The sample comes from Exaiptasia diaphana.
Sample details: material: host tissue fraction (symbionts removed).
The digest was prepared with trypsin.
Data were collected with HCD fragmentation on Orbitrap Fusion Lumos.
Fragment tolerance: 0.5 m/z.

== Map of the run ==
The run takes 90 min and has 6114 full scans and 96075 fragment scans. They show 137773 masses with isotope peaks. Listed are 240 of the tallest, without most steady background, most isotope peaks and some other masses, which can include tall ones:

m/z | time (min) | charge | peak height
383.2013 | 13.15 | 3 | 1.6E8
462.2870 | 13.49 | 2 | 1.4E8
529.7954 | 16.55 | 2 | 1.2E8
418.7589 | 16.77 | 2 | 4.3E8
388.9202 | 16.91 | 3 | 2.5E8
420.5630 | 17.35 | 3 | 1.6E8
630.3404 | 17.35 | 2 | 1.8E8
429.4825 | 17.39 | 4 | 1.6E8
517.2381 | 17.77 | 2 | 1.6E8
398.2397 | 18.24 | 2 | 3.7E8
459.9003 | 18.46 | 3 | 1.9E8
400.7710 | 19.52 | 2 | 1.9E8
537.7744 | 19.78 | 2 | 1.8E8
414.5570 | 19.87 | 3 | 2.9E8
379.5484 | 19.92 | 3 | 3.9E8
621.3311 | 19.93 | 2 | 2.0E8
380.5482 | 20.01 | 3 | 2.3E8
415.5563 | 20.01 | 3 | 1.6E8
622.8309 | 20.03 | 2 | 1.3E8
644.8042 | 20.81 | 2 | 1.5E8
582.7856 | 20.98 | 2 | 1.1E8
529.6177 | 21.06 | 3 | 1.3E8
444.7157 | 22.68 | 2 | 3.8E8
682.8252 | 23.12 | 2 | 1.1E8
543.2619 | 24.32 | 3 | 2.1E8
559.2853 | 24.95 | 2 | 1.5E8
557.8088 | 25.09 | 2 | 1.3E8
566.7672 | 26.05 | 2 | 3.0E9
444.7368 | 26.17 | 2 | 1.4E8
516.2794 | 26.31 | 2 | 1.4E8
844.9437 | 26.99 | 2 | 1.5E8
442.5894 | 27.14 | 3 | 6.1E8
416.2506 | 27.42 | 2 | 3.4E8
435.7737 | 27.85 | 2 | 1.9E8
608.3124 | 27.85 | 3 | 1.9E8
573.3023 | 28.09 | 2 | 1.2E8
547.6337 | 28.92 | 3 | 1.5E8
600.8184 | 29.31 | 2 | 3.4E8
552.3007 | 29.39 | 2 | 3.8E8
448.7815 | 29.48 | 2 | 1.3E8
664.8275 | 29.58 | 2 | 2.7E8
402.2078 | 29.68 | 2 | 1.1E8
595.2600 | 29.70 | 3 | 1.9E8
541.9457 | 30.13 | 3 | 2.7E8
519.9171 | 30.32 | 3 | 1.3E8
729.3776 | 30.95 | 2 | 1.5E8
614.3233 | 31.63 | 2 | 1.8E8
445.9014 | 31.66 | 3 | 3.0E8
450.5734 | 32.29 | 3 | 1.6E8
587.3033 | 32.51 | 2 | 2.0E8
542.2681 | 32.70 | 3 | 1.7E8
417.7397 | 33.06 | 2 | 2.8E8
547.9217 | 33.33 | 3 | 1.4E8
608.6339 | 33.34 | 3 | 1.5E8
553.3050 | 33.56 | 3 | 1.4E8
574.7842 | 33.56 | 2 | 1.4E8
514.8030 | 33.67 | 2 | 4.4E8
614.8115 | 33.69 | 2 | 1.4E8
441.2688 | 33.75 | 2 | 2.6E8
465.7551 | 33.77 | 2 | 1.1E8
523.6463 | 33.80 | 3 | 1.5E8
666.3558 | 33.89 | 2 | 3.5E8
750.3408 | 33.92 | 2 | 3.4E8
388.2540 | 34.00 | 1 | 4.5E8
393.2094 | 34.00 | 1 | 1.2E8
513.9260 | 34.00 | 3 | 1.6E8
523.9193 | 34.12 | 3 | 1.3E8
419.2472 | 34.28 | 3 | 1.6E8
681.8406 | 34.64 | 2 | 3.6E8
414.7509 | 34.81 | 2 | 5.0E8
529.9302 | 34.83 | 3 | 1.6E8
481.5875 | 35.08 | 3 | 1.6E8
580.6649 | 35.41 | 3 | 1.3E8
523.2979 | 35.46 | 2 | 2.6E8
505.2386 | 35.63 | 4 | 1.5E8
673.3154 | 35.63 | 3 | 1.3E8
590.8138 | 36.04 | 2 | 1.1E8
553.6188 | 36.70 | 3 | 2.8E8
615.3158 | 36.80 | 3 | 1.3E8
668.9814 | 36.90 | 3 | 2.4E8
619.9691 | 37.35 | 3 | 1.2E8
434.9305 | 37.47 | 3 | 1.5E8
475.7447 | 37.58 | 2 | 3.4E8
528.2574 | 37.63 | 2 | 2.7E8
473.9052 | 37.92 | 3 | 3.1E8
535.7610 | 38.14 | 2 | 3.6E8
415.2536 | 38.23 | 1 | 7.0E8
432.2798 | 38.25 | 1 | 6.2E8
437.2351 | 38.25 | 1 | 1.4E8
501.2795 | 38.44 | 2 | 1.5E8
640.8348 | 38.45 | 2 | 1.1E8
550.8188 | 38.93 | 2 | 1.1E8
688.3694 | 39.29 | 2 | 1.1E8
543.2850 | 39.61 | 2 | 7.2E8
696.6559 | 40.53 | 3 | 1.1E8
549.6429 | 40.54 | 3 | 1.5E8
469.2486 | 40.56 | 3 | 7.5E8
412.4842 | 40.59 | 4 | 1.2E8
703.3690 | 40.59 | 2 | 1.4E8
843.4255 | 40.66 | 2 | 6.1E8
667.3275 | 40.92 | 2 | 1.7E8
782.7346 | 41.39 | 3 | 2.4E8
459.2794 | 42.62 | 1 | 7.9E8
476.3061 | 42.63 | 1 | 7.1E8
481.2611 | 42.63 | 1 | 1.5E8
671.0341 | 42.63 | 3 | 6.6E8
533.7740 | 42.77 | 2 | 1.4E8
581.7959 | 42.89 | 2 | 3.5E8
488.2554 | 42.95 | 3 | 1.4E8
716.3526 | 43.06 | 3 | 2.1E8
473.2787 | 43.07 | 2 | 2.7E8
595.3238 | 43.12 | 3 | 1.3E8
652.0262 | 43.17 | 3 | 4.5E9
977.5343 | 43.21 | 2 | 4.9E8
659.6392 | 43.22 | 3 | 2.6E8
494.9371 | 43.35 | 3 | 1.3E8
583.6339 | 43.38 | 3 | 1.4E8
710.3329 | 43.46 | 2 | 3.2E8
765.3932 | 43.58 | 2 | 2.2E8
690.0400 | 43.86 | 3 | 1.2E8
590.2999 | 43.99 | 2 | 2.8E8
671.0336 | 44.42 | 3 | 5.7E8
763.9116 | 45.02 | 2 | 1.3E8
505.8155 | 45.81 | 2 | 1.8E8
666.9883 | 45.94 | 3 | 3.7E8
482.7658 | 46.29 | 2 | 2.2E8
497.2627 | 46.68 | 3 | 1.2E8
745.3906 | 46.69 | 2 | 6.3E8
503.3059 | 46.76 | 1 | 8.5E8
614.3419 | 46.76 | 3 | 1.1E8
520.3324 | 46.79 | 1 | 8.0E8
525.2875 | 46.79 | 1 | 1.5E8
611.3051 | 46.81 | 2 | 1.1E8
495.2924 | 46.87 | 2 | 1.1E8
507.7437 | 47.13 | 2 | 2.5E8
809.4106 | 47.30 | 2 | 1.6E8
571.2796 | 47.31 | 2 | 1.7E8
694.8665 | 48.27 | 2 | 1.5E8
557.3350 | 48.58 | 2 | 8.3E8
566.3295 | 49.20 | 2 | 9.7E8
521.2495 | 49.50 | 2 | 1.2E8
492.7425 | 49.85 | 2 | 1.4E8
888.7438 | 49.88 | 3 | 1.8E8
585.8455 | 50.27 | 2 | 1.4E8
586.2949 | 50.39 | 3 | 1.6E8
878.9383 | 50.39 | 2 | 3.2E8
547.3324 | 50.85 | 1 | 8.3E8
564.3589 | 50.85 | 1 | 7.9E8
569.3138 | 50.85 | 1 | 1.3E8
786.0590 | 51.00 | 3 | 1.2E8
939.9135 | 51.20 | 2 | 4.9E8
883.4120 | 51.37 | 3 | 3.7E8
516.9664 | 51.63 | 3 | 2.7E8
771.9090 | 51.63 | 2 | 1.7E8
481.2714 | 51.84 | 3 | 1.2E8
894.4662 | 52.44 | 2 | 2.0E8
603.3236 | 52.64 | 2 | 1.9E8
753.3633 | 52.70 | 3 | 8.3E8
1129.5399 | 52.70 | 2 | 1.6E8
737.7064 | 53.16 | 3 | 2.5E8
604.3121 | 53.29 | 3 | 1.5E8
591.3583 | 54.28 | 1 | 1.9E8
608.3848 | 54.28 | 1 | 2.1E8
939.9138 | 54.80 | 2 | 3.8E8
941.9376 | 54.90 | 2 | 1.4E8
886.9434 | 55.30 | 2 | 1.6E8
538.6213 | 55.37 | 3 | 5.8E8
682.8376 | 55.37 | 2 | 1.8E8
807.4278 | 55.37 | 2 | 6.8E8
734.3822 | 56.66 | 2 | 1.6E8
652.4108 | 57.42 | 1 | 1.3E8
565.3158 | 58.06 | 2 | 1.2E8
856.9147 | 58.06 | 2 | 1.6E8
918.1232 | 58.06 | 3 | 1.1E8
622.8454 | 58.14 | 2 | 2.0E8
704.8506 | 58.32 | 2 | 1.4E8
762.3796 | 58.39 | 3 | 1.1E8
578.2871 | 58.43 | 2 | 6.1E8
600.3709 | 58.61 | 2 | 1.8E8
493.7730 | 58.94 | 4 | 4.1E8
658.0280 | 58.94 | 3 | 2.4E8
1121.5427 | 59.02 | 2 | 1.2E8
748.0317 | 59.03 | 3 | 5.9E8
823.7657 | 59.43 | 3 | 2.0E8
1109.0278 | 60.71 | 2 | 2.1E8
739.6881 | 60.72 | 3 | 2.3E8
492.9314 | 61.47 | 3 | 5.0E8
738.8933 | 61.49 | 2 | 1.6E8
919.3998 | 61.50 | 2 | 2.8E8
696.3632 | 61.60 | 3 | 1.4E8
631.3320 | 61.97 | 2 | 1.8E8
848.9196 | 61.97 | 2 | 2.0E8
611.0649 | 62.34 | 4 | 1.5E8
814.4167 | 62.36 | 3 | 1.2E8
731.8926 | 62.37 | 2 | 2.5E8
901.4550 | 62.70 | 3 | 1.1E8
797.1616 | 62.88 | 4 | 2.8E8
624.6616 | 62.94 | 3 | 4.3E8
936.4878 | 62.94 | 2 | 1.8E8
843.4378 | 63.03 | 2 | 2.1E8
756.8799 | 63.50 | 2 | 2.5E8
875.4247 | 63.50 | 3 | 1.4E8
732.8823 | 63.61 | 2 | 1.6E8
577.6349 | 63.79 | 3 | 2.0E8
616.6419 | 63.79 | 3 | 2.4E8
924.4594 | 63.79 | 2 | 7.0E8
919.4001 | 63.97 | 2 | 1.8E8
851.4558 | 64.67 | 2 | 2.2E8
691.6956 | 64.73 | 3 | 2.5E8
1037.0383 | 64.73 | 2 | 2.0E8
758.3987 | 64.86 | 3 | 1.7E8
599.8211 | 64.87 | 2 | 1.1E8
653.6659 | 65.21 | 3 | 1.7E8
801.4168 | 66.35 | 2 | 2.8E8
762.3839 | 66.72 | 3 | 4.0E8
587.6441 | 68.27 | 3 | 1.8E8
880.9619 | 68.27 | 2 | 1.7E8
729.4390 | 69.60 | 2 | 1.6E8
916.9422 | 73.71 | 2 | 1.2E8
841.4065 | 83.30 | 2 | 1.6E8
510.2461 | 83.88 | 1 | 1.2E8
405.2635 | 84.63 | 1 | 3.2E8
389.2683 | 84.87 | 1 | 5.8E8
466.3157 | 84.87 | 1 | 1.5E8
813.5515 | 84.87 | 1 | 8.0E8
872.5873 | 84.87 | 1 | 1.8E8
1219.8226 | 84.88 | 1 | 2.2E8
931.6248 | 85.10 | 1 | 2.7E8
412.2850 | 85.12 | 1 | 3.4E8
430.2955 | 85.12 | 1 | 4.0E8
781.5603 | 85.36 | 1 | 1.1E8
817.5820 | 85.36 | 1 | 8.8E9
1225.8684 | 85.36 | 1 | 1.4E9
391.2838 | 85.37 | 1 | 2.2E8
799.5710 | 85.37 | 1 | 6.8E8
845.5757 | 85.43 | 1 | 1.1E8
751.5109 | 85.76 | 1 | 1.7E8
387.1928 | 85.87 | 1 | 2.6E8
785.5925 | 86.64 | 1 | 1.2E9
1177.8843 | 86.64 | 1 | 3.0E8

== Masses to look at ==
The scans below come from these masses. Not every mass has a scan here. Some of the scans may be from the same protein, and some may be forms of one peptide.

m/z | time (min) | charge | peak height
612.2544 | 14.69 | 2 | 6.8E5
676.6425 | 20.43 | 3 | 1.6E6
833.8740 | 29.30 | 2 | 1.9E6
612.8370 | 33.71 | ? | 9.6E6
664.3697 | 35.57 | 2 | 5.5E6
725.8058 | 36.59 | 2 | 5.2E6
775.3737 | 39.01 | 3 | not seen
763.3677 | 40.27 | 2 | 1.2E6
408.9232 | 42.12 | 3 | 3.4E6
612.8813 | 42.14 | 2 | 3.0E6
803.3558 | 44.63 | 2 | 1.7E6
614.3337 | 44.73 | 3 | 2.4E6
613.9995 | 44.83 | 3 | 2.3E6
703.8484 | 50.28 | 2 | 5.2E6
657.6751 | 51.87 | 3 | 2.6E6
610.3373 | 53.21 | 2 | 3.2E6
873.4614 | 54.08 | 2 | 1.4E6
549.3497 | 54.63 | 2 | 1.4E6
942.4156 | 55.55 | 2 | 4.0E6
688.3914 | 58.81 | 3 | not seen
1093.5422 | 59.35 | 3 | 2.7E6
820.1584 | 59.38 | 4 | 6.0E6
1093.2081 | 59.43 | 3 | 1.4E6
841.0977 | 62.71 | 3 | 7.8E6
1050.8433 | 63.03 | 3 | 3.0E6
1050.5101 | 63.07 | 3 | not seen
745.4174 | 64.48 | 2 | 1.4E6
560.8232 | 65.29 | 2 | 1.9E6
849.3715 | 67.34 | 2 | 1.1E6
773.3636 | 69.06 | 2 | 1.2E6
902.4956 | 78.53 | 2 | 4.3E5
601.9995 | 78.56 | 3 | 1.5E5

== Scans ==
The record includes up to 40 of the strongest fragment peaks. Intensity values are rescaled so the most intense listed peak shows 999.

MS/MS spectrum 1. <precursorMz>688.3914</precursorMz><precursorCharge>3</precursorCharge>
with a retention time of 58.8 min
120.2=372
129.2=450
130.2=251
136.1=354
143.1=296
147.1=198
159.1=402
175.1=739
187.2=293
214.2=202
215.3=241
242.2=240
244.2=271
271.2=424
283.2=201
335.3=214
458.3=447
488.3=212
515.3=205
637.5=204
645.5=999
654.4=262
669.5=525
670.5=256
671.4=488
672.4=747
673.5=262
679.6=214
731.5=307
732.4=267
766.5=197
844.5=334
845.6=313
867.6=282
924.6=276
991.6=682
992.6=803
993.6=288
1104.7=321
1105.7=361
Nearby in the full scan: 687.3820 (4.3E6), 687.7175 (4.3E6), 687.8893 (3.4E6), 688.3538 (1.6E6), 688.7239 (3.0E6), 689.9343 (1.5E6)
Matches: not identified

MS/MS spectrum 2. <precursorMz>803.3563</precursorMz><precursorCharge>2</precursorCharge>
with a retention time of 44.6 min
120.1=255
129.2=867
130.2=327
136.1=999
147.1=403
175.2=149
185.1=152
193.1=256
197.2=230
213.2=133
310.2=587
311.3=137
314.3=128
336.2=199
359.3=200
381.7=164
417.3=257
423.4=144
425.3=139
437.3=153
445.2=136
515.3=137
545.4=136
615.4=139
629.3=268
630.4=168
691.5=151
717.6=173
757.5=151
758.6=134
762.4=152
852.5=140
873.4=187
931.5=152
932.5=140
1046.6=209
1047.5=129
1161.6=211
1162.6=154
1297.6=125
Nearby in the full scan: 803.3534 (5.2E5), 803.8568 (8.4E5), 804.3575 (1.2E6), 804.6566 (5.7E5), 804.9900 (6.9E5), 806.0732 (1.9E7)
Matches:
#1 (pyro)-QIGYDDSSKGFDYK | high
Source protein: methionine adenosyltransferase (A0A913XAI4)
Assigned peaks: 136.1 (imm. Y) | 129.2 (y1-H2O) | 310.2 (y2) | 147.1 (y1) | 629.3 (y5) | 417.3 (a4) | 120.1 (imm. F) | 197.2 (a2) | 1161.6 (y10) | 1046.6 (y9) | 1162.6 (y10 M+1) | 931.5 (y8) | 762.4 (b7) | 691.5 (y12(2+)) | 757.5 (y6) | 425.3 (y3) | 445.2 (b4) | 1047.5 (y9 M+1)

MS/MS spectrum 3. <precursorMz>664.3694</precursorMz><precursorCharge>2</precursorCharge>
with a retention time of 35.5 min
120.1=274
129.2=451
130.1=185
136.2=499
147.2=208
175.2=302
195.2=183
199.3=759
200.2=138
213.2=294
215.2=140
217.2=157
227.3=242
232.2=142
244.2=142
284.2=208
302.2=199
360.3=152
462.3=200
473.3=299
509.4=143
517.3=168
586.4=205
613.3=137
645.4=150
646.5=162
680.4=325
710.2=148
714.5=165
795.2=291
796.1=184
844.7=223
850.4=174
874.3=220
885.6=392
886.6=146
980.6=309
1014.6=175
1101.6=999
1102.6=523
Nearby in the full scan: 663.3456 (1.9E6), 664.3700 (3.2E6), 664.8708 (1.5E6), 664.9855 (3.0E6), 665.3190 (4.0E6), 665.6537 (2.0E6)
Matches:
#1 LISEGNQILQGR | high
Source protein: Deleted in malignant brain tumors 1 protein-like (A0A913WPJ0)
Assigned peaks: 1101.6 (y10) | 199.3 (a2) | 1102.6 (y10 M+1) | 885.6 (y8) | 175.2 (y1) | 473.3 (y4) | 227.3 (b2) | 586.4 (y5) | 1014.6 (y9) | 714.5 (y6) | 360.3 (y3) | 886.6 (y8 M+1) | 232.2 (y2) | 215.2 (y2-NH3)

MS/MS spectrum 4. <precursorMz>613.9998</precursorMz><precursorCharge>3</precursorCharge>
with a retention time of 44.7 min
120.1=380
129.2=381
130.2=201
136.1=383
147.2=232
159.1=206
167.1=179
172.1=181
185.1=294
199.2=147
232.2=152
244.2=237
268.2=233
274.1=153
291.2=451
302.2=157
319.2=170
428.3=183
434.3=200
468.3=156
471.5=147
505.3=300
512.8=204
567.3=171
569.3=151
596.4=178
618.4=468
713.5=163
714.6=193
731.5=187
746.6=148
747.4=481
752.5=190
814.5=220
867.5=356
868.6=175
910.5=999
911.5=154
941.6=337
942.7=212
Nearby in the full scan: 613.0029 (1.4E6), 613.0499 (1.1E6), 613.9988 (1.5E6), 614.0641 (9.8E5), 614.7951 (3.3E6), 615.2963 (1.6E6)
Matches:
#1 VIKDAFLSVDGQTGVYK | fairly high
Source protein: Deleted in malignant brain tumors 1 protein-like (A0A913WPJ0)
Assigned peaks: 136.1 (imm. Y) | 129.2 (y1-H2O) | 120.1 (imm. F) | 867.5 (y8) | 185.1 (a2) | 147.2 (y1) | 814.5 (y15(2+)) | 434.3 (y8(2+)) | 752.5 (y7) | 868.6 (y8 M+1) | 567.3 (y5)

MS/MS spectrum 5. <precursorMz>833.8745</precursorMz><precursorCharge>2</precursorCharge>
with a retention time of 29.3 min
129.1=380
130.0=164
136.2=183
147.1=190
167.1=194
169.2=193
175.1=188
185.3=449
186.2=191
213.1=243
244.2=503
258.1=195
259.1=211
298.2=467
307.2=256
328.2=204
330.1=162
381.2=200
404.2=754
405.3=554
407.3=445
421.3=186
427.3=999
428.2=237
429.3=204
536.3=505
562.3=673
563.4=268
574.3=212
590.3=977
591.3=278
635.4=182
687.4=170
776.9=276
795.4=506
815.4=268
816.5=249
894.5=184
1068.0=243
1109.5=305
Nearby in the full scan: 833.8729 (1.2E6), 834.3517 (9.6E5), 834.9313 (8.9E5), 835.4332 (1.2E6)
Matches:
#1 VLDTETNVC(cam)VDNC(cam)K | high
Source protein: Deleted in malignant brain tumors 1 protein-like (A0A913WPJ0)
Assigned peaks: 404.2 (y3-NH3) | 795.4 (y6) | 536.3 (y4) | 185.3 (a2) | 129.1 (y1-H2O) | 1109.5 (y9) | 307.2 (y2) | 213.1 (b2) | 429.3 (b4) | 328.2 (b3) | 147.1 (y1) | 421.3 (y3) | 894.5 (y7) | 635.4 (y5)

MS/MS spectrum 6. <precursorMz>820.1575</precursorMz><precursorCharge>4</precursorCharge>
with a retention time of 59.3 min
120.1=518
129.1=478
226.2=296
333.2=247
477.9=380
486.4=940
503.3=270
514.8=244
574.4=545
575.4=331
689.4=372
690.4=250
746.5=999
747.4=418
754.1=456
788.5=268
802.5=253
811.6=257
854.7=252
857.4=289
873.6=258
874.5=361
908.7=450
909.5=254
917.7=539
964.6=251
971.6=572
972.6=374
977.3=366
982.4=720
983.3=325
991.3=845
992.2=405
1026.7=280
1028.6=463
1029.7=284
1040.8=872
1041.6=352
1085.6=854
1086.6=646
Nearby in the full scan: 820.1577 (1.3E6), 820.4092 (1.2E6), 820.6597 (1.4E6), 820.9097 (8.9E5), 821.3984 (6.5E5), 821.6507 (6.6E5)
Matches:
#1 KYLDEDTVYHLQPSGSFVIGGPQGDAGLTGR | fairly high
Source protein: methionine adenosyltransferase (A0A913XAI4)
Assigned peaks: 746.5 (y8) | 1040.8 (b18(2+)) | 1085.6 (y12) | 991.3 (b17(2+)) | 1086.6 (y12 M+1) | 971.6 (y10) | 574.4 (y6) | 917.7 (b16(2+)) | 120.1 (imm. F) | 1028.6 (y11) | 747.4 (y8 M+1) | 972.6 (y10 M+1) | 689.4 (y7) | 874.5 (y9) | 857.4 (y9-NH3) | 1029.7 (y11 M+1) | 503.3 (y5) | 964.6 (b8) | 333.2 (y3) | 514.8 (y11(2+))

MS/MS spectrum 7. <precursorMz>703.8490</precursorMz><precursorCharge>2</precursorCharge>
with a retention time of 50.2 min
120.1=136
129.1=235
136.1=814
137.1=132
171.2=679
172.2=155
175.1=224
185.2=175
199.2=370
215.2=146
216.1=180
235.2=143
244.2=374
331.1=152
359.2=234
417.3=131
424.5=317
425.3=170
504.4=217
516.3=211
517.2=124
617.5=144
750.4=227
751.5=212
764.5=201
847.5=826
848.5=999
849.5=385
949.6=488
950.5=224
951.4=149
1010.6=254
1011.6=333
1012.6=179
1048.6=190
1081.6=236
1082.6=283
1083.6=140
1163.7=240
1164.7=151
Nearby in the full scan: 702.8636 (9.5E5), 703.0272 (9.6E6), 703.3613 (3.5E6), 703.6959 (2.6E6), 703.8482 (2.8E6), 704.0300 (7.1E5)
Matches:
#1 NEDVGQFTELVR | high
Source protein: 2-hydroxyacyl-CoA lyase 2 (A0A913YLA1)
Assigned peaks: 949.6 (y8) | 244.2 (b2) | 1163.7 (y10) | 359.2 (b3) | 950.5 (y8 M+1) | 175.1 (y1) | 516.3 (y4) | 764.5 (y6) | 1048.6 (y9) | 216.1 (a2) | 331.1 (a3) | 1164.7 (y10 M+1) | 617.5 (y5) | 120.1 (imm. F)

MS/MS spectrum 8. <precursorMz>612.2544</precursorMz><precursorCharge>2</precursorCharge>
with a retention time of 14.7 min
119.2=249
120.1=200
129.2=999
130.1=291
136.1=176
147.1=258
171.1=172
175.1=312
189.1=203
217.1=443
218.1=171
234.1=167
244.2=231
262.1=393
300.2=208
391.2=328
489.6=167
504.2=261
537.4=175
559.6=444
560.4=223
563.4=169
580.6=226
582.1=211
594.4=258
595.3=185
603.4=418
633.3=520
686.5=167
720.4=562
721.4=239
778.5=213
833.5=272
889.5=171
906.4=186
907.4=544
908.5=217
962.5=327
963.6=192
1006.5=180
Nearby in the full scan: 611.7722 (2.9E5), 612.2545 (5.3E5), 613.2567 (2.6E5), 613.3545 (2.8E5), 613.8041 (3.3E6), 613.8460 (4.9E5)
Matches:
#1 TC(cam)EISPDNC(cam)K | high
Source protein: Deleted in malignant brain tumors 1 protein-like (A0A913WPJ0)
Assigned peaks: 129.2 (y1-H2O) | 720.4 (y6) | 633.3 (y5) | 603.4 (precursor-H2O(2+)) | 262.1 (b2) | 391.2 (b3) | 962.5 (y8) | 833.5 (y7) | 504.2 (b4) | 147.1 (y1) | 721.4 (y6 M+1) | 244.2 (b2-H2O) | 963.6 (y8 M+1) | 234.1 (a2)

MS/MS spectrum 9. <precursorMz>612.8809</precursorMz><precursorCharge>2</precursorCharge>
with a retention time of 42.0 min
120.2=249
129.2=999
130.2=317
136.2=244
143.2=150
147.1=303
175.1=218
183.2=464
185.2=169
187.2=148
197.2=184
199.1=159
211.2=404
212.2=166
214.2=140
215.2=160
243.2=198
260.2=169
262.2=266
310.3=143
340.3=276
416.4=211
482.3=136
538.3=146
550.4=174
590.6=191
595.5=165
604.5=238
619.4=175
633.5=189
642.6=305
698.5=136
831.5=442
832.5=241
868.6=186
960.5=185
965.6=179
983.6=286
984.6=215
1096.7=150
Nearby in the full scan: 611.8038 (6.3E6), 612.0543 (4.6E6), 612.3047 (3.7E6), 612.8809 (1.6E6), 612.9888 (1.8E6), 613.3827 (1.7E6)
Matches:
#1 KIDGPVLLEIK | high
Source protein: 2-hydroxyacyl-CoA lyase 2 (A0A913YLA1)
Assigned peaks: 129.2 (y1-H2O) | 147.1 (y1) | 983.6 (y9) | 340.3 (b3-NH3) | 984.6 (y9 M+1) | 243.2 (y2-NH3) | 868.6 (y8) | 965.6 (b9) | 260.2 (y2) | 1096.7 (y10) | 214.2 (a2)

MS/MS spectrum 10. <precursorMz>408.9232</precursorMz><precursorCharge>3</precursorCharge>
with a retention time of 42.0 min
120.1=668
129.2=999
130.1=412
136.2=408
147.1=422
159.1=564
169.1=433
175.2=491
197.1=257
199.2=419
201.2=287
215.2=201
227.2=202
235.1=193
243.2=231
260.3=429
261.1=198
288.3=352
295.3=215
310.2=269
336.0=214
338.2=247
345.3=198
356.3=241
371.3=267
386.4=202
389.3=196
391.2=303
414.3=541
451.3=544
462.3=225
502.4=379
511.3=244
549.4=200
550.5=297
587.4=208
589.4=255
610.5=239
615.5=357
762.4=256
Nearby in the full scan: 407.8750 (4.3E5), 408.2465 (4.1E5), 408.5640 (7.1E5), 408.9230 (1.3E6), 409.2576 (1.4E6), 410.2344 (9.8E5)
Matches:
#1 KIDGPVLLEIK | high
Source protein: 2-hydroxyacyl-CoA lyase 2 (A0A913YLA1)
Assigned peaks: 129.2 (y1-H2O) | 414.3 (b4) | 260.3 (y2) | 147.1 (y1) | 502.4 (y4) | 615.5 (y5) | 371.3 (y3-H2O) | 511.3 (b5) | 610.5 (b6) | 389.3 (y3)

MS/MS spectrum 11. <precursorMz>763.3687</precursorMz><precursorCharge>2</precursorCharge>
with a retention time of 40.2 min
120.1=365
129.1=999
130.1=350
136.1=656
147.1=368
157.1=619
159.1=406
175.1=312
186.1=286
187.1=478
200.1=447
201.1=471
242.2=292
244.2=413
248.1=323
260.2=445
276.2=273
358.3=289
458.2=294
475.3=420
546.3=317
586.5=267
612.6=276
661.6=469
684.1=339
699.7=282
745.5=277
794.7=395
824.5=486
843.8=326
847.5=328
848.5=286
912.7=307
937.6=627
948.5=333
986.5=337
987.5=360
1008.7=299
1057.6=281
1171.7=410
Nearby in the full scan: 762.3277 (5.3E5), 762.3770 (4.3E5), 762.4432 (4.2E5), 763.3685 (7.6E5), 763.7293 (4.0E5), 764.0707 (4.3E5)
Matches:
#1 GGENC(cam)ALYSVNLTK | high
Source protein: Uncharacterized protein (A0A913YB80)
Assigned peaks: 129.1 (y1-H2O) | 136.1 (imm. Y) | 937.6 (y8) | 824.5 (y7) | 661.6 (y6) | 475.3 (y4) | 244.2 (b3) | 147.1 (y1) | 248.1 (y2) | 1008.7 (y9) | 458.2 (y4-NH3) | 358.3 (b4)

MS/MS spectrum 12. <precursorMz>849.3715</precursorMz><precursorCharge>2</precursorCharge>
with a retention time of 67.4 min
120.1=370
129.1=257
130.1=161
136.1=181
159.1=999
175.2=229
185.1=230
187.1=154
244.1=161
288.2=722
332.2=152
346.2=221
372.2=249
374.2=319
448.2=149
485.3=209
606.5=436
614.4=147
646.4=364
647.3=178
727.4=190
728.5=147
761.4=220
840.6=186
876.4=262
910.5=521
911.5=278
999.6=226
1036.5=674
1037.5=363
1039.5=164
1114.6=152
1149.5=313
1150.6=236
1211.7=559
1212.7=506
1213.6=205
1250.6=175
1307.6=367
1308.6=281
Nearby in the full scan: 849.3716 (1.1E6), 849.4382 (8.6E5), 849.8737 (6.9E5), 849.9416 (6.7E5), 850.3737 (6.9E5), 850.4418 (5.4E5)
Matches:
#1 GFWGTIC(cam)DDGWDIR | high
Source protein: Deleted in malignant brain tumors 1 protein-like (A0A913WPJ0)
Assigned peaks: 159.1 (imm. W) | 288.2 (y2) | 1036.5 (y8) | 120.1 (imm. F) | 1307.6 (y11) | 646.4 (y5) | 1037.5 (y8 M+1) | 1149.5 (y9) | 1308.6 (y11 M+1) | 876.4 (y7) | 1150.6 (y9 M+1) | 175.2 (y1) | 761.4 (y6) | 840.6 (precursor-H2O(2+)) | 647.3 (y5 M+1) | 1250.6 (y10) | 187.1 (b2-H2O) | 448.2 (b4)

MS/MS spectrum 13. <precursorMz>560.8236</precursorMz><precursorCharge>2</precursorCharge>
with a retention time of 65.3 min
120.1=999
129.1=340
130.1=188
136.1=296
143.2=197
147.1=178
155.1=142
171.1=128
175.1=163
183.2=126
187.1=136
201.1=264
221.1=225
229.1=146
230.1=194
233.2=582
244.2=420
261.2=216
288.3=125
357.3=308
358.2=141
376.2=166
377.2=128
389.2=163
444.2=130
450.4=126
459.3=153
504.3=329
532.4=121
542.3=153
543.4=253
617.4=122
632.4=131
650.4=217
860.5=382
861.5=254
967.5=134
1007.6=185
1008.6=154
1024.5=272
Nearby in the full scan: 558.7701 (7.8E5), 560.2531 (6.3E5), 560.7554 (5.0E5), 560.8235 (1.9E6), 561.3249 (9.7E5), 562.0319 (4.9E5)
Matches:
#1 LFDLQFLPK | high
Source protein: Uncharacterized protein (A0A913YB80)
Assigned peaks: 120.1 (imm. F) | 233.2 (a2) | 244.2 (y2) | 860.5 (y7) | 129.1 (y1-H2O) | 504.3 (y4) | 357.3 (y3) | 861.5 (y7 M+1) | 261.2 (b2) | 1007.6 (y8) | 147.1 (y1) | 376.2 (b3) | 632.4 (y5) | 617.4 (b5)

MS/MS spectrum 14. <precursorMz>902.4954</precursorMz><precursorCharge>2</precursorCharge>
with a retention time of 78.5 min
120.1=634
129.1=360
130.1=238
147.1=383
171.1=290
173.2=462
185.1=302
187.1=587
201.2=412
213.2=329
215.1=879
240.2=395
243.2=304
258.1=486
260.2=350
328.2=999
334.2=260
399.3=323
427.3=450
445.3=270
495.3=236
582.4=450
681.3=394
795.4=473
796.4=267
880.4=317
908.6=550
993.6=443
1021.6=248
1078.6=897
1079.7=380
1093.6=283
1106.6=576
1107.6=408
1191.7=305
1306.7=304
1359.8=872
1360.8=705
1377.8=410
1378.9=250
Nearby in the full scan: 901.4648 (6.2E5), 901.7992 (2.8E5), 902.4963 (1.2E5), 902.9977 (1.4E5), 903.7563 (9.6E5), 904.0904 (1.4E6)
Matches:
#1 DVLVADLGLLNVSNSFK | high
Source protein: Uncharacterized protein (A0A913YB80)
Assigned peaks: 328.2 (b3) | 1078.6 (y10) | 215.1 (b2) | 120.1 (imm. F) | 187.1 (a2) | 908.6 (y8) | 795.4 (y7) | 582.4 (y5) | 427.3 (b4) | 1377.8 (y13) | 681.3 (y6) | 147.1 (y1) | 1079.7 (y10 M+1) | 129.1 (y1-H2O) | 399.3 (a4) | 1191.7 (y11) | 1306.7 (y12) | 796.4 (y7 M+1) | 1378.9 (y13 M+1) | 1021.6 (y9) | 495.3 (y4)

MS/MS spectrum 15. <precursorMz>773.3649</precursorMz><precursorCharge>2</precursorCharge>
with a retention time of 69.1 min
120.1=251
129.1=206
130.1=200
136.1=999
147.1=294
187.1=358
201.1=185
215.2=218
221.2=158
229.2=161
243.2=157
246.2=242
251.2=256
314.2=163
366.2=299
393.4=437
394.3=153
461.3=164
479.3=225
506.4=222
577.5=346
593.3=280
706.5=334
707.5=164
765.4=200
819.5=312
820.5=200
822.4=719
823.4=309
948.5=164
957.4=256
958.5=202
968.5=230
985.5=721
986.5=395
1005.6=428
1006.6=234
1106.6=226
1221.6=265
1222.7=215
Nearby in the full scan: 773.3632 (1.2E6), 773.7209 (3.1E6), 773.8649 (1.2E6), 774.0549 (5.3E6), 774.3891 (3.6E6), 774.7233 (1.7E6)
Matches:
#1 DVTFDEFVANFNK | medium
Source protein: Amphiphysin (A0A913WWG9), if the peptide is right
Assigned peaks: 187.1 (a2) | 147.1 (y1) | 593.3 (y5) | 120.1 (imm. F) | 968.5 (y8) | 215.2 (b2) | 129.1 (y1-H2O) | 243.2 (y2-H2O)

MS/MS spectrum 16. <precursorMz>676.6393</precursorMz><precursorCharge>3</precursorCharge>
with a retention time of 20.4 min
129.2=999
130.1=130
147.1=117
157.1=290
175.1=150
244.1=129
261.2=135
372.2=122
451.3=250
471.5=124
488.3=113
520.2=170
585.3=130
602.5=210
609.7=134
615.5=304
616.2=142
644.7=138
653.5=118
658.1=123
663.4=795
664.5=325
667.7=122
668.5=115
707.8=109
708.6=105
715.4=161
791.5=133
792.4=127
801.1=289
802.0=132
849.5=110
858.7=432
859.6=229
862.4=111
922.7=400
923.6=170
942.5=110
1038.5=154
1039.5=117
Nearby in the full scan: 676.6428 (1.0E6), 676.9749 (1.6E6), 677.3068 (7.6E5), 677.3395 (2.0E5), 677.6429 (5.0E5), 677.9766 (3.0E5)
Matches:
#1 ALKDGEC(cam)TDSC(cam)KPDLYR | fairly high
Source protein: Deleted in malignant brain tumors 1 protein-like (A0A913WPJ0)
Assigned peaks: 663.4 (y5) | 858.7 (y14(2+)) | 922.7 (y15(2+)) | 664.5 (y5 M+1) | 615.5 (y15(3+)) | 801.1 (y13(2+)) | 451.3 (y3) | 520.2 (y8(2+)) | 1038.5 (y8) | 175.1 (y1) | 791.5 (y6) | 1039.5 (y8 M+1) | 488.3 (b13(3+)) | 849.5 (y14-H2O(2+)) | 707.8 (y11(2+))

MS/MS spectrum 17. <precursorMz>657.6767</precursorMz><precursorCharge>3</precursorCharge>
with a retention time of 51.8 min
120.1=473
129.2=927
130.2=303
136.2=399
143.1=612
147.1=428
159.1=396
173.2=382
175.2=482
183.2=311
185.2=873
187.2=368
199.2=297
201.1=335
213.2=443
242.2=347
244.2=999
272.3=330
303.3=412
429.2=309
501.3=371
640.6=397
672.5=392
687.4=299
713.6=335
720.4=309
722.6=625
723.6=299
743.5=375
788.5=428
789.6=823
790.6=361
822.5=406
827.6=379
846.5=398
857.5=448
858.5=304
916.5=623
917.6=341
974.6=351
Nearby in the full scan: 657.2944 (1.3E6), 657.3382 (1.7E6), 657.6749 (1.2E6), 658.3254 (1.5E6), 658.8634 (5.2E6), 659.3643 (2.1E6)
Matches:
#1 VLDSLGDANAVQAALDDKR | fairly high
Source protein: Uncharacterized protein (A0A913YB80)
Assigned peaks: 185.2 (a2) | 722.6 (y14(2+)) | 916.5 (y8) | 175.2 (y1) | 213.2 (b2) | 788.5 (y7) | 303.3 (y2) | 822.5 (y16(2+)) | 917.6 (y8 M+1) | 199.2 (b4-H2O(2+))

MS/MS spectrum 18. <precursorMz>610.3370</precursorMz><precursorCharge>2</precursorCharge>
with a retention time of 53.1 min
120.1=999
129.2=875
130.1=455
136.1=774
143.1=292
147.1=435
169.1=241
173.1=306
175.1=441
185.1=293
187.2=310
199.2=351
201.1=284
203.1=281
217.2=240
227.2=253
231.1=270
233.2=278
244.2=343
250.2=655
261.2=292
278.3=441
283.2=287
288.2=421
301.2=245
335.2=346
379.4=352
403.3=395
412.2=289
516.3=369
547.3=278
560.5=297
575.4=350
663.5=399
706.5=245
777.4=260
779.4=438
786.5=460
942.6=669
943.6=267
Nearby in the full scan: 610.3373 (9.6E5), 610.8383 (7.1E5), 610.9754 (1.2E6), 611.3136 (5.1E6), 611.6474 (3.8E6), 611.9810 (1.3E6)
Matches:
#1 NYGVLIDALNK | high
Source protein: Uncharacterized protein (A0A913X301)
Assigned peaks: 129.2 (y1-H2O) | 136.1 (imm. Y) | 942.6 (y9) | 250.2 (a2) | 786.5 (y7) | 278.3 (b2) | 147.1 (y1) | 335.2 (b3) | 560.5 (y5) | 261.2 (b2-NH3 or y2) | 547.3 (b5) | 943.6 (y9 M+1)

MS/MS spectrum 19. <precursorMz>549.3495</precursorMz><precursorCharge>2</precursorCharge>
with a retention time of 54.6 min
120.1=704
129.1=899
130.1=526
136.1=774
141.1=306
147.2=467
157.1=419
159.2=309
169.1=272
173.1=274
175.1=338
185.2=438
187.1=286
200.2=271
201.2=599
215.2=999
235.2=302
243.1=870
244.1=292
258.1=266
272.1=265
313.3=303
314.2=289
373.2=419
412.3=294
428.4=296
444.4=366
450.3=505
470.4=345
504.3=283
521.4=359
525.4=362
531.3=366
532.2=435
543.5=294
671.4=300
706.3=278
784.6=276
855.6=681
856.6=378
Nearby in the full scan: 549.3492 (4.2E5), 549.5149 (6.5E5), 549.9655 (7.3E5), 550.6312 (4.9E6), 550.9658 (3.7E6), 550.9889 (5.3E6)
Matches:
#1 LEALQVLIAK | high
Source protein: Uncharacterized protein (A0A913YB80)
Assigned peaks: 215.2 (a2) | 129.1 (y1-H2O) | 243.1 (b2) | 855.6 (y8) | 147.2 (y1) | 856.6 (y8 M+1) | 444.4 (y4) | 313.3 (y3-H2O) | 671.4 (y6) | 428.4 (y8(2+)) | 543.5 (y5) | 784.6 (y7) | 200.2 (y2-H2O) | 272.1 (y5(2+))

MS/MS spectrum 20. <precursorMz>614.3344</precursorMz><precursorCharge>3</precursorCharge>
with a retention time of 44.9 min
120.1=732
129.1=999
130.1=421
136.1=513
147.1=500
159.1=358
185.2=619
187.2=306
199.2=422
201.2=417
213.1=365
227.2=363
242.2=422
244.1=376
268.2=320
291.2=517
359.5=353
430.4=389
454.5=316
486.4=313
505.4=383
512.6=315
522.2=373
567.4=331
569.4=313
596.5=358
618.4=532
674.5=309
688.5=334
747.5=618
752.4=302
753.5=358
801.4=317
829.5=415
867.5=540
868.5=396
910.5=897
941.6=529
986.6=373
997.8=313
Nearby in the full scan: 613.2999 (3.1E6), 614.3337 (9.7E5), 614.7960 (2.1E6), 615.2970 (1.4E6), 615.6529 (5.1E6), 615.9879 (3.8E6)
Matches:
#1 VIKDAFLSVDGQTGVYK as its M+1 isotope | fairly high
Source protein: Deleted in malignant brain tumors 1 protein-like (A0A913WPJ0)
Assigned peaks: 129.1 (y1-H2O) | 120.1 (imm. F) | 185.2 (a2) | 867.5 (y8) | 136.1 (imm. Y) | 147.1 (y1) | 213.1 (b2) | 567.4 (y5) | 674.5 (b6) | 752.4 (y7)

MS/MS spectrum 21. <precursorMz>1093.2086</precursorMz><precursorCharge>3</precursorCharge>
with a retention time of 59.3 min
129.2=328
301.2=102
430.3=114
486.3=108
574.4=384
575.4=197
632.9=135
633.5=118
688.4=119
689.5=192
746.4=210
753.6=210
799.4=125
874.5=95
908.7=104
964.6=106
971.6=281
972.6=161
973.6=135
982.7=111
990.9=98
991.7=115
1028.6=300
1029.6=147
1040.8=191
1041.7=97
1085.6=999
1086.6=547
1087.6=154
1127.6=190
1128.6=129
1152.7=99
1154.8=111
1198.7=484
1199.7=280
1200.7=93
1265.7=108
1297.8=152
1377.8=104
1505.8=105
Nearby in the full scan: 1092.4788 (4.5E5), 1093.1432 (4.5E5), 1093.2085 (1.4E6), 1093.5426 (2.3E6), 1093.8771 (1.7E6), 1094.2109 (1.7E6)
Same neutral mass as scan 6, in a different charge state and at about the same time. Shared peaks include scan 6's b8, b18(2+), y6, y8, y9, y10, y11 and y12.
Matches:
#1 KYLDEDTVYHLQPSGSFVIGGPQGDAGLTGR | fairly high
Source protein: methionine adenosyltransferase (A0A913XAI4)
Assigned peaks: 1085.6 (y12) | 1086.6 (y12 M+1) | 1198.7 (y13) | 574.4 (y6) | 1028.6 (y11) | 971.6 (y10) | 1199.7 (y13 M+1) | 753.6 (b12(2+)) | 746.4 (y8) | 689.5 (y7 or b11(2+)) | 1040.8 (b18(2+)) | 1127.6 (b9) | 972.6 (y10 M+1) | 1297.8 (y14) | 1029.6 (y11 M+1) | 632.9 (b10(2+)) | 1128.6 (b9 M+1) | 486.3 (y5-NH3 or y10(2+)) | 964.6 (b8) | 1505.8 (b12) | 1377.8 (b11) | 908.7 (b16-H2O(2+)) | 874.5 (y9)

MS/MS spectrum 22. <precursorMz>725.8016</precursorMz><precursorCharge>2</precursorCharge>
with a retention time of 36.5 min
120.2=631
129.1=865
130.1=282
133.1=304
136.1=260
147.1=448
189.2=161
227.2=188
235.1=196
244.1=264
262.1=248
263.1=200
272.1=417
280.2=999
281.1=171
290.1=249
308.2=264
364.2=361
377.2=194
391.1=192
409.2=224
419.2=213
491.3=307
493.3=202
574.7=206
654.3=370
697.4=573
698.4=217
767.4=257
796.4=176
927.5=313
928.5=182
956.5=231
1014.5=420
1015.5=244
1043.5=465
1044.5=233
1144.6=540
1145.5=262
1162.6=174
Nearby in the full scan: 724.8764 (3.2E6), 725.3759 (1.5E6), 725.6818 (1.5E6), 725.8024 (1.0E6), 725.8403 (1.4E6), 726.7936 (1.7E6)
Matches:
#1 EC(cam)FSC(cam)LYNTEK | high
Source protein: Deleted in malignant brain tumors 1 protein-like (A0A913WPJ0)
Assigned peaks: 129.1 (y1-H2O) | 120.2 (imm. F) | 1144.6 (y9-NH3) | 147.1 (y1) | 1014.5 (y8) | 272.1 (b2-H2O) | 654.3 (y5) | 927.5 (y7) | 491.3 (y4) | 1145.5 (y9-NH3 M+1) | 136.1 (imm. Y) | 767.4 (y6) | 290.1 (b2) | 262.1 (a2) | 1015.5 (y8 M+1) | 409.2 (a3) | 419.2 (b3-H2O) | 377.2 (y3) | 928.5 (y7 M+1)

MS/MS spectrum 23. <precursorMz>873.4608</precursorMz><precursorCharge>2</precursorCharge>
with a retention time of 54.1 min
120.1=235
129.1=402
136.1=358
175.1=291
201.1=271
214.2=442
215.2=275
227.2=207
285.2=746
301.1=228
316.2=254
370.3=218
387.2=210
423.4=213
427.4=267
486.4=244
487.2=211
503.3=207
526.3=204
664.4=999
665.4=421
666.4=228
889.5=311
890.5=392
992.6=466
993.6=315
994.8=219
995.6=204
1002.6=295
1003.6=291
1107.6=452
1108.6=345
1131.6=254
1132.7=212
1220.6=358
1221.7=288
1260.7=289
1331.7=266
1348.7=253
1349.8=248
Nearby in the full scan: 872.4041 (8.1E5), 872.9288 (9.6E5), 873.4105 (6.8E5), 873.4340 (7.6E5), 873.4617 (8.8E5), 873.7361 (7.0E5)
Matches:
#1 VNAIQIDSQIPGSTFR | high
Source protein: Uncharacterized protein (A0A913YB80)
Assigned peaks: 664.4 (y6) | 285.2 (b3) | 992.6 (y9) | 1107.6 (y10) | 214.2 (b2) | 665.4 (y6 M+1) | 1220.6 (y11) | 1108.6 (y10 M+1) | 993.6 (y9 M+1) | 175.1 (y1) | 1221.7 (y11 M+1) | 1331.7 (y12-NH3) | 1348.7 (y12) | 1349.8 (y12 M+1) | 120.1 (imm. F) | 370.3 (a4) | 423.4 (y3) | 526.3 (b5)

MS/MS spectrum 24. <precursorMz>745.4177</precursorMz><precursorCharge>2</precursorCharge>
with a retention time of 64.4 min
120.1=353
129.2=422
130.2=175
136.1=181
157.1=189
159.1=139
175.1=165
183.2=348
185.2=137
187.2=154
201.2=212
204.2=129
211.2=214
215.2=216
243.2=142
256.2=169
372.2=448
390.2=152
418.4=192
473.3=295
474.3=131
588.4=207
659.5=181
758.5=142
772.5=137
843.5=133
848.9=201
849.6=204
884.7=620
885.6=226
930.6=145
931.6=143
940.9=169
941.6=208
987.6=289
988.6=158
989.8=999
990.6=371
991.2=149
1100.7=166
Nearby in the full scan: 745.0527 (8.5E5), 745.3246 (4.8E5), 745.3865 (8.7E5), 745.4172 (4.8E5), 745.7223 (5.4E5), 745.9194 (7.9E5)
Matches:
#1 ELM(ox)LGSALAAVTLGK | high
Source protein: Deleted in malignant brain tumors 1 protein-like (A0A913WPJ0)
Assigned peaks: 372.2 (b3-H2O) | 129.2 (y1-H2O) | 987.6 (y11) | 215.2 (a2) | 588.4 (y6) | 418.4 (y4) | 659.5 (y7) | 1100.7 (y12) | 988.6 (y11 M+1) | 187.2 (y2-NH3) | 390.2 (b3) | 930.6 (y10) | 243.2 (b2) | 772.5 (y8) | 843.5 (y9) | 204.2 (y2)

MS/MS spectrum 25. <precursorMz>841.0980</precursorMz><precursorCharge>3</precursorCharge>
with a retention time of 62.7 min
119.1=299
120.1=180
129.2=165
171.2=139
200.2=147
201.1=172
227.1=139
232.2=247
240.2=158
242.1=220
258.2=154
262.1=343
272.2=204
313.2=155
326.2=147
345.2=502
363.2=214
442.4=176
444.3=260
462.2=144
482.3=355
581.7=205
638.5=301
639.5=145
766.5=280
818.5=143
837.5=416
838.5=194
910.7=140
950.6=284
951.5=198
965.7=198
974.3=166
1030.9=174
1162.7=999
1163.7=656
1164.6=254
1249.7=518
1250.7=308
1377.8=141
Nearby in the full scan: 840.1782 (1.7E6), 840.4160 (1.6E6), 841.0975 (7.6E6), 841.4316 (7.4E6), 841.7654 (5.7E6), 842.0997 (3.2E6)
Matches:
#1 TC(cam)TVLQAIEQQSPDIAQGVHIGR | high
Source protein: methionine adenosyltransferase (A0A913XAI4)
Assigned peaks: 1162.7 (y11) | 1163.7 (y11 M+1) | 1249.7 (y12) | 345.2 (y3) | 837.5 (y8) | 482.3 (y4) | 262.1 (b2) | 1250.7 (y12 M+1) | 638.5 (y6) | 950.6 (y9) | 766.5 (y7) | 444.3 (b4-H2O or b8(2+)) | 232.2 (y2) | 363.2 (b3) | 581.7 (y11(2+)) | 951.5 (y9 M+1) | 838.5 (y8 M+1) | 1030.9 (y19(2+)) | 974.3 (y18(2+)) | 639.5 (y6 M+1) | 462.2 (b4) | 1377.8 (y13)

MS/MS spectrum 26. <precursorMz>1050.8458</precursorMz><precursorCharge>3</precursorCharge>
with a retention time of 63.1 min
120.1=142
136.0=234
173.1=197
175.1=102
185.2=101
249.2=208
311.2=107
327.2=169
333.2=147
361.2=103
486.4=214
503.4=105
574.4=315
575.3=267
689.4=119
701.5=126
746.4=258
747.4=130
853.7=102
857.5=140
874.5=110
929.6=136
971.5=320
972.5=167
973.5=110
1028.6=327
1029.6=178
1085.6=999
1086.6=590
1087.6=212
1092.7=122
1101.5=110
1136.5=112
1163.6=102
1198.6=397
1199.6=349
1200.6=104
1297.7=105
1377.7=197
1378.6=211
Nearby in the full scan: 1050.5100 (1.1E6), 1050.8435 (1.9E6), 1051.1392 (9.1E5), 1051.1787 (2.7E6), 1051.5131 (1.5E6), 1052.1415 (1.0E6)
Matches:
#1 YLDEDTVYHLQPSGSFVIGGPQGDAGLTGR as its M+1 isotope | high
Source protein: methionine adenosyltransferase (A0A913XAI4)
Assigned peaks: 1085.6 (y12) | 1086.6 (y12 M+1) | 1198.6 (y13) | 1199.6 (y13 M+1) | 1028.6 (y11) | 971.5 (y10) | 574.4 (y6) | 746.4 (y8) | 486.4 (y10(2+) or y5-NH3) | 1378.6 (b11 M+1) | 249.2 (a2) | 1377.7 (b11) | 1029.6 (y11 M+1) | 972.5 (y10 M+1) | 333.2 (y3) | 120.1 (imm. F) | 857.5 (y9-NH3) | 747.4 (y8 M+1) | 689.4 (y7) | 1136.5 (b9) | 874.5 (y9) | 503.4 (y5) | 1297.7 (y14) | 853.7 (b15(2+)) | 175.1 (y1)

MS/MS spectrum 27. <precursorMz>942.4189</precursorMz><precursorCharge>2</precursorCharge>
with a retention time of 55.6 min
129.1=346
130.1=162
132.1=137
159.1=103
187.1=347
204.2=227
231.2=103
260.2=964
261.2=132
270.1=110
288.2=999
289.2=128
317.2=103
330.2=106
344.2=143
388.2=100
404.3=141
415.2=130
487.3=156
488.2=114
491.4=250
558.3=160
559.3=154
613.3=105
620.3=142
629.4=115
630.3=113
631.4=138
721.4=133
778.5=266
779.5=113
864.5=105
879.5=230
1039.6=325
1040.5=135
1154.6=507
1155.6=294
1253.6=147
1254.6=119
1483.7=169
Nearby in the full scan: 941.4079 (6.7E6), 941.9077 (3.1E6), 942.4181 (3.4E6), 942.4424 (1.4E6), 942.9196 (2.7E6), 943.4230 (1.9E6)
Matches:
#1 TWLDDVDC(cam)TGTESSLGK | high
Source protein: Deleted in malignant brain tumors 1 protein-like (A0A913WPJ0)
Assigned peaks: 288.2 (b2) | 260.2 (a2) | 1154.6 (y11) | 187.1 (y2-NH3) | 129.1 (y1-H2O) | 1039.6 (y10) | 1155.6 (y11 M+1) | 778.5 (y8) | 491.4 (y5) | 879.5 (y9) | 204.2 (y2) | 1483.7 (y14) | 1253.6 (y12) | 620.3 (y6) | 404.3 (y4) | 631.4 (b5) | 1040.5 (y10 M+1) | 721.4 (y7) | 1254.6 (y12 M+1) | 779.5 (y8 M+1) | 270.1 (b2-H2O) | 613.3 (b5-H2O) | 317.2 (y3) | 159.1 (imm. W)

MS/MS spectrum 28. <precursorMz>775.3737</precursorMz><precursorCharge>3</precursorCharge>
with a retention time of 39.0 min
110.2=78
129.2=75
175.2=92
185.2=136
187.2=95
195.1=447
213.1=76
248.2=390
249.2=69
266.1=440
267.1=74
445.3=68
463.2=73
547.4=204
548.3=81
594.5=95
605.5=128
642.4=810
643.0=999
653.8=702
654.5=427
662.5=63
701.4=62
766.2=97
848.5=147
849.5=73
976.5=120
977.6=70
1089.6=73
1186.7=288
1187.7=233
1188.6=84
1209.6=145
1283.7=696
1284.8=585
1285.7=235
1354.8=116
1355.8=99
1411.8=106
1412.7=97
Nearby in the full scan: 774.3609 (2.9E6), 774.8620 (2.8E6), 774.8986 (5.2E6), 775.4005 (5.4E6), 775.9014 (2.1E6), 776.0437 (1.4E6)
Matches:
#1 VLDTETNVC(cam)VDNC(cam)KDSTLIK | low
Source protein: Deleted in malignant brain tumors 1 protein-like (A0A913WPJ0), if the peptide is right
Assigned peaks: 195.1 (b2-H2O) | 185.2 (a2) | 976.5 (b17(2+)) | 187.2 (y3(2+)) | 213.1 (b2) | 129.2 (y1-H2O) | 1089.6 (b19(2+))

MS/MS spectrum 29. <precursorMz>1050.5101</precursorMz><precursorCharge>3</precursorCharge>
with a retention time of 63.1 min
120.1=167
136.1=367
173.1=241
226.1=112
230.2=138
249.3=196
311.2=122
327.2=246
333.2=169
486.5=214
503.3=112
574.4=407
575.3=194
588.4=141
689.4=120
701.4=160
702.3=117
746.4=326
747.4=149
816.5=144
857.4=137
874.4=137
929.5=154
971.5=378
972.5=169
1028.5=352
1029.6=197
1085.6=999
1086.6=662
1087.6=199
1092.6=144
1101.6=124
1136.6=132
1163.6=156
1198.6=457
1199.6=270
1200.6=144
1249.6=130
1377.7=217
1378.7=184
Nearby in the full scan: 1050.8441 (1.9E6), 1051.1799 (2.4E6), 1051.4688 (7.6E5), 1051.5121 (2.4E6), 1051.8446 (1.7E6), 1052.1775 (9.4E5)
Compared with scan 6, the neutral mass is about 128.09 Da lighter. Shared peaks include scan 6's y3, y6, y7, y8, y9, y10, y11 and y12.
Matches:
#1 YLDEDTVYHLQPSGSFVIGGPQGDAGLTGR | fairly high
Source protein: methionine adenosyltransferase (A0A913XAI4)
Assigned peaks: 1085.6 (y12) | 1086.6 (y12 M+1) | 1198.6 (y13) | 574.4 (y6) | 971.5 (y10) | 136.1 (imm. Y) | 1028.5 (y11) | 746.4 (y8) | 1199.6 (y13 M+1) | 1377.7 (b11) | 486.5 (y10(2+)) | 1029.6 (y11 M+1) | 249.3 (a2) | 575.3 (y6 M+1) | 1378.7 (b11 M+1) | 333.2 (y3) | 972.5 (y10 M+1) | 120.1 (imm. F) | 747.4 (y8 M+1) | 874.4 (y9) | 857.4 (y9-NH3) | 1136.6 (b9) | 1249.6 (b10) | 689.4 (y7) | 503.3 (y5 or b4-H2O)

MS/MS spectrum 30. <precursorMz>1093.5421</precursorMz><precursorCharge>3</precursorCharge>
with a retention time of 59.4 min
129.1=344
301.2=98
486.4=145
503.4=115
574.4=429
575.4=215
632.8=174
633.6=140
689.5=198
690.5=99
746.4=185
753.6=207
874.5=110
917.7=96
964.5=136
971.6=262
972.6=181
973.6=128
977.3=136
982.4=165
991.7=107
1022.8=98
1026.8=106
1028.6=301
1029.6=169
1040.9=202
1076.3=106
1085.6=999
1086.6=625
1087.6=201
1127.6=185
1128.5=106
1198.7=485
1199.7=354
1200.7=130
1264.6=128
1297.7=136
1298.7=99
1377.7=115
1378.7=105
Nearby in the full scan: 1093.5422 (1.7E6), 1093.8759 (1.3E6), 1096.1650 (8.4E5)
Matches:
#1 KYLDEDTVYHLQPSGSFVIGGPQGDAGLTGR as its M+1 isotope | high
Source protein: methionine adenosyltransferase (A0A913XAI4)
Assigned peaks: 1085.6 (y12) | 1086.6 (y12 M+1) | 1198.7 (y13) | 574.4 (y6) | 1199.7 (y13 M+1) | 1028.6 (y11) | 971.6 (y10) | 575.4 (y6 M+1) | 753.6 (b12(2+)) | 1040.9 (b18(2+)) | 689.5 (b11(2+) or y7) | 1127.6 (b9) | 746.4 (y8) | 972.6 (y10 M+1) | 632.8 (b10(2+)) | 1029.6 (y11 M+1) | 486.4 (y10(2+) or y5-NH3) | 1297.7 (y14) | 964.5 (b8) | 1264.6 (b10) | 503.4 (y5) | 1377.7 (b11) | 874.5 (y9) | 1076.3 (y22(2+)) | 1128.5 (b9 M+1) | 1378.7 (b11 M+1) | 1298.7 (y14 M+1) | 917.7 (b16(2+))

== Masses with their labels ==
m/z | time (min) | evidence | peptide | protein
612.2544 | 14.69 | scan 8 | TC(cam)EISPDNC(cam)K | Deleted in malignant brain tumors 1 protein-like (A0A913WPJ0)
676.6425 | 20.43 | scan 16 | ALKDGEC(cam)TDSC(cam)KPDLYR | Deleted in malignant brain tumors 1 protein-like (A0A913WPJ0)
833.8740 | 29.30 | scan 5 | VLDTETNVC(cam)VDNC(cam)K | Deleted in malignant brain tumors 1 protein-like (A0A913WPJ0)
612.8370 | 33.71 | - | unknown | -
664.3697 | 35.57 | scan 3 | LISEGNQILQGR | Deleted in malignant brain tumors 1 protein-like (A0A913WPJ0)
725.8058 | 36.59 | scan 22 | EC(cam)FSC(cam)LYNTEK | Deleted in malignant brain tumors 1 protein-like (A0A913WPJ0)
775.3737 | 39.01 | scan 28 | VLDTETNVC(cam)VDNC(cam)KDSTLIK (uncertain) | Deleted in malignant brain tumors 1 protein-like (A0A913WPJ0), if the peptide is right
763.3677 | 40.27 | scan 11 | GGENC(cam)ALYSVNLTK | Uncharacterized protein (A0A913YB80)
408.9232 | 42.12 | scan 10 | KIDGPVLLEIK | 2-hydroxyacyl-CoA lyase 2 (A0A913YLA1)
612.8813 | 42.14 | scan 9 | KIDGPVLLEIK | 2-hydroxyacyl-CoA lyase 2 (A0A913YLA1)
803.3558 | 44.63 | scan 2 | (pyro)-QIGYDDSSKGFDYK | methionine adenosyltransferase (A0A913XAI4)
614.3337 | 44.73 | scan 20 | VIKDAFLSVDGQTGVYK as its M+1 isotope | Deleted in malignant brain tumors 1 protein-like (A0A913WPJ0)
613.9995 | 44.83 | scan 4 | VIKDAFLSVDGQTGVYK | Deleted in malignant brain tumors 1 protein-like (A0A913WPJ0)
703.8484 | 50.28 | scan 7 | NEDVGQFTELVR | 2-hydroxyacyl-CoA lyase 2 (A0A913YLA1)
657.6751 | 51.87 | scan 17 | VLDSLGDANAVQAALDDKR | Uncharacterized protein (A0A913YB80)
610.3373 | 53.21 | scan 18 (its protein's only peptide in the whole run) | NYGVLIDALNK | Uncharacterized protein (A0A913X301) (rests on one peptide)
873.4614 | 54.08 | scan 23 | VNAIQIDSQIPGSTFR | Uncharacterized protein (A0A913YB80)
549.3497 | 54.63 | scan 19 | LEALQVLIAK | Uncharacterized protein (A0A913YB80)
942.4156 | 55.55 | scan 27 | TWLDDVDC(cam)TGTESSLGK | Deleted in malignant brain tumors 1 protein-like (A0A913WPJ0)
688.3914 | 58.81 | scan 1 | unknown | -
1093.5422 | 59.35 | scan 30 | KYLDEDTVYHLQPSGSFVIGGPQGDAGLTGR as its M+1 isotope | methionine adenosyltransferase (A0A913XAI4)
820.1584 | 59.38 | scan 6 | KYLDEDTVYHLQPSGSFVIGGPQGDAGLTGR | methionine adenosyltransferase (A0A913XAI4)
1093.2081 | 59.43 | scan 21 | KYLDEDTVYHLQPSGSFVIGGPQGDAGLTGR | methionine adenosyltransferase (A0A913XAI4)
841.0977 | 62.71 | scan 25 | TC(cam)TVLQAIEQQSPDIAQGVHIGR | methionine adenosyltransferase (A0A913XAI4)
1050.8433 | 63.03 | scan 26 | YLDEDTVYHLQPSGSFVIGGPQGDAGLTGR as its M+1 isotope | methionine adenosyltransferase (A0A913XAI4)
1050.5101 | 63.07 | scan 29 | YLDEDTVYHLQPSGSFVIGGPQGDAGLTGR | methionine adenosyltransferase (A0A913XAI4)
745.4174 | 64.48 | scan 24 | ELM(ox)LGSALAAVTLGK | Deleted in malignant brain tumors 1 protein-like (A0A913WPJ0)
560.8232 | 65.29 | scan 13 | LFDLQFLPK | Uncharacterized protein (A0A913YB80)
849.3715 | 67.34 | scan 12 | GFWGTIC(cam)DDGWDIR | Deleted in malignant brain tumors 1 protein-like (A0A913WPJ0)
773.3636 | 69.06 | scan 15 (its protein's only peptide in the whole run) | DVTFDEFVANFNK (uncertain) | Amphiphysin (A0A913WWG9), if the peptide is right (rests on one peptide)
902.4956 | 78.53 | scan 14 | DVLVADLGLLNVSNSFK | Uncharacterized protein (A0A913YB80)
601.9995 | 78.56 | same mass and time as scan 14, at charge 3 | DVLVADLGLLNVSNSFK | Uncharacterized protein (A0A913YB80)

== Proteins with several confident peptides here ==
- Scans 2, 6, 21, 25, 26, 29 and 30: 4 peptides of methionine adenosyltransferase (A0A913XAI4). These scans cover residues 82-118 and 201-231 of its 380 residues.
- Scans 3, 4, 5, 8, 12, 16, 20, 22, 24 and 27: 9 peptides of Deleted in malignant brain tumors 1 protein-like (A0A913WPJ0). These scans cover residues 127-138, 166-180, 554-570, 598-608, 886-899, 929-945, 1000-1009, 1068-1081 and 1845-1861 of its 1962 residues. Scan 28 may belong here too.
- Scans 7, 9 and 10: 2 peptides of 2-hydroxyacyl-CoA lyase 2 (A0A913YLA1). These scans cover residues 61-72 and 216-226 of its 472 residues.
- Scans 11, 13, 14, 17, 19 and 23: 6 peptides of Uncharacterized protein (A0A913YB80). These scans cover residues 351-360, 864-880, 1709-1717, 2206-2219, 2722-2737 and 2823-2841 of its 3248 residues.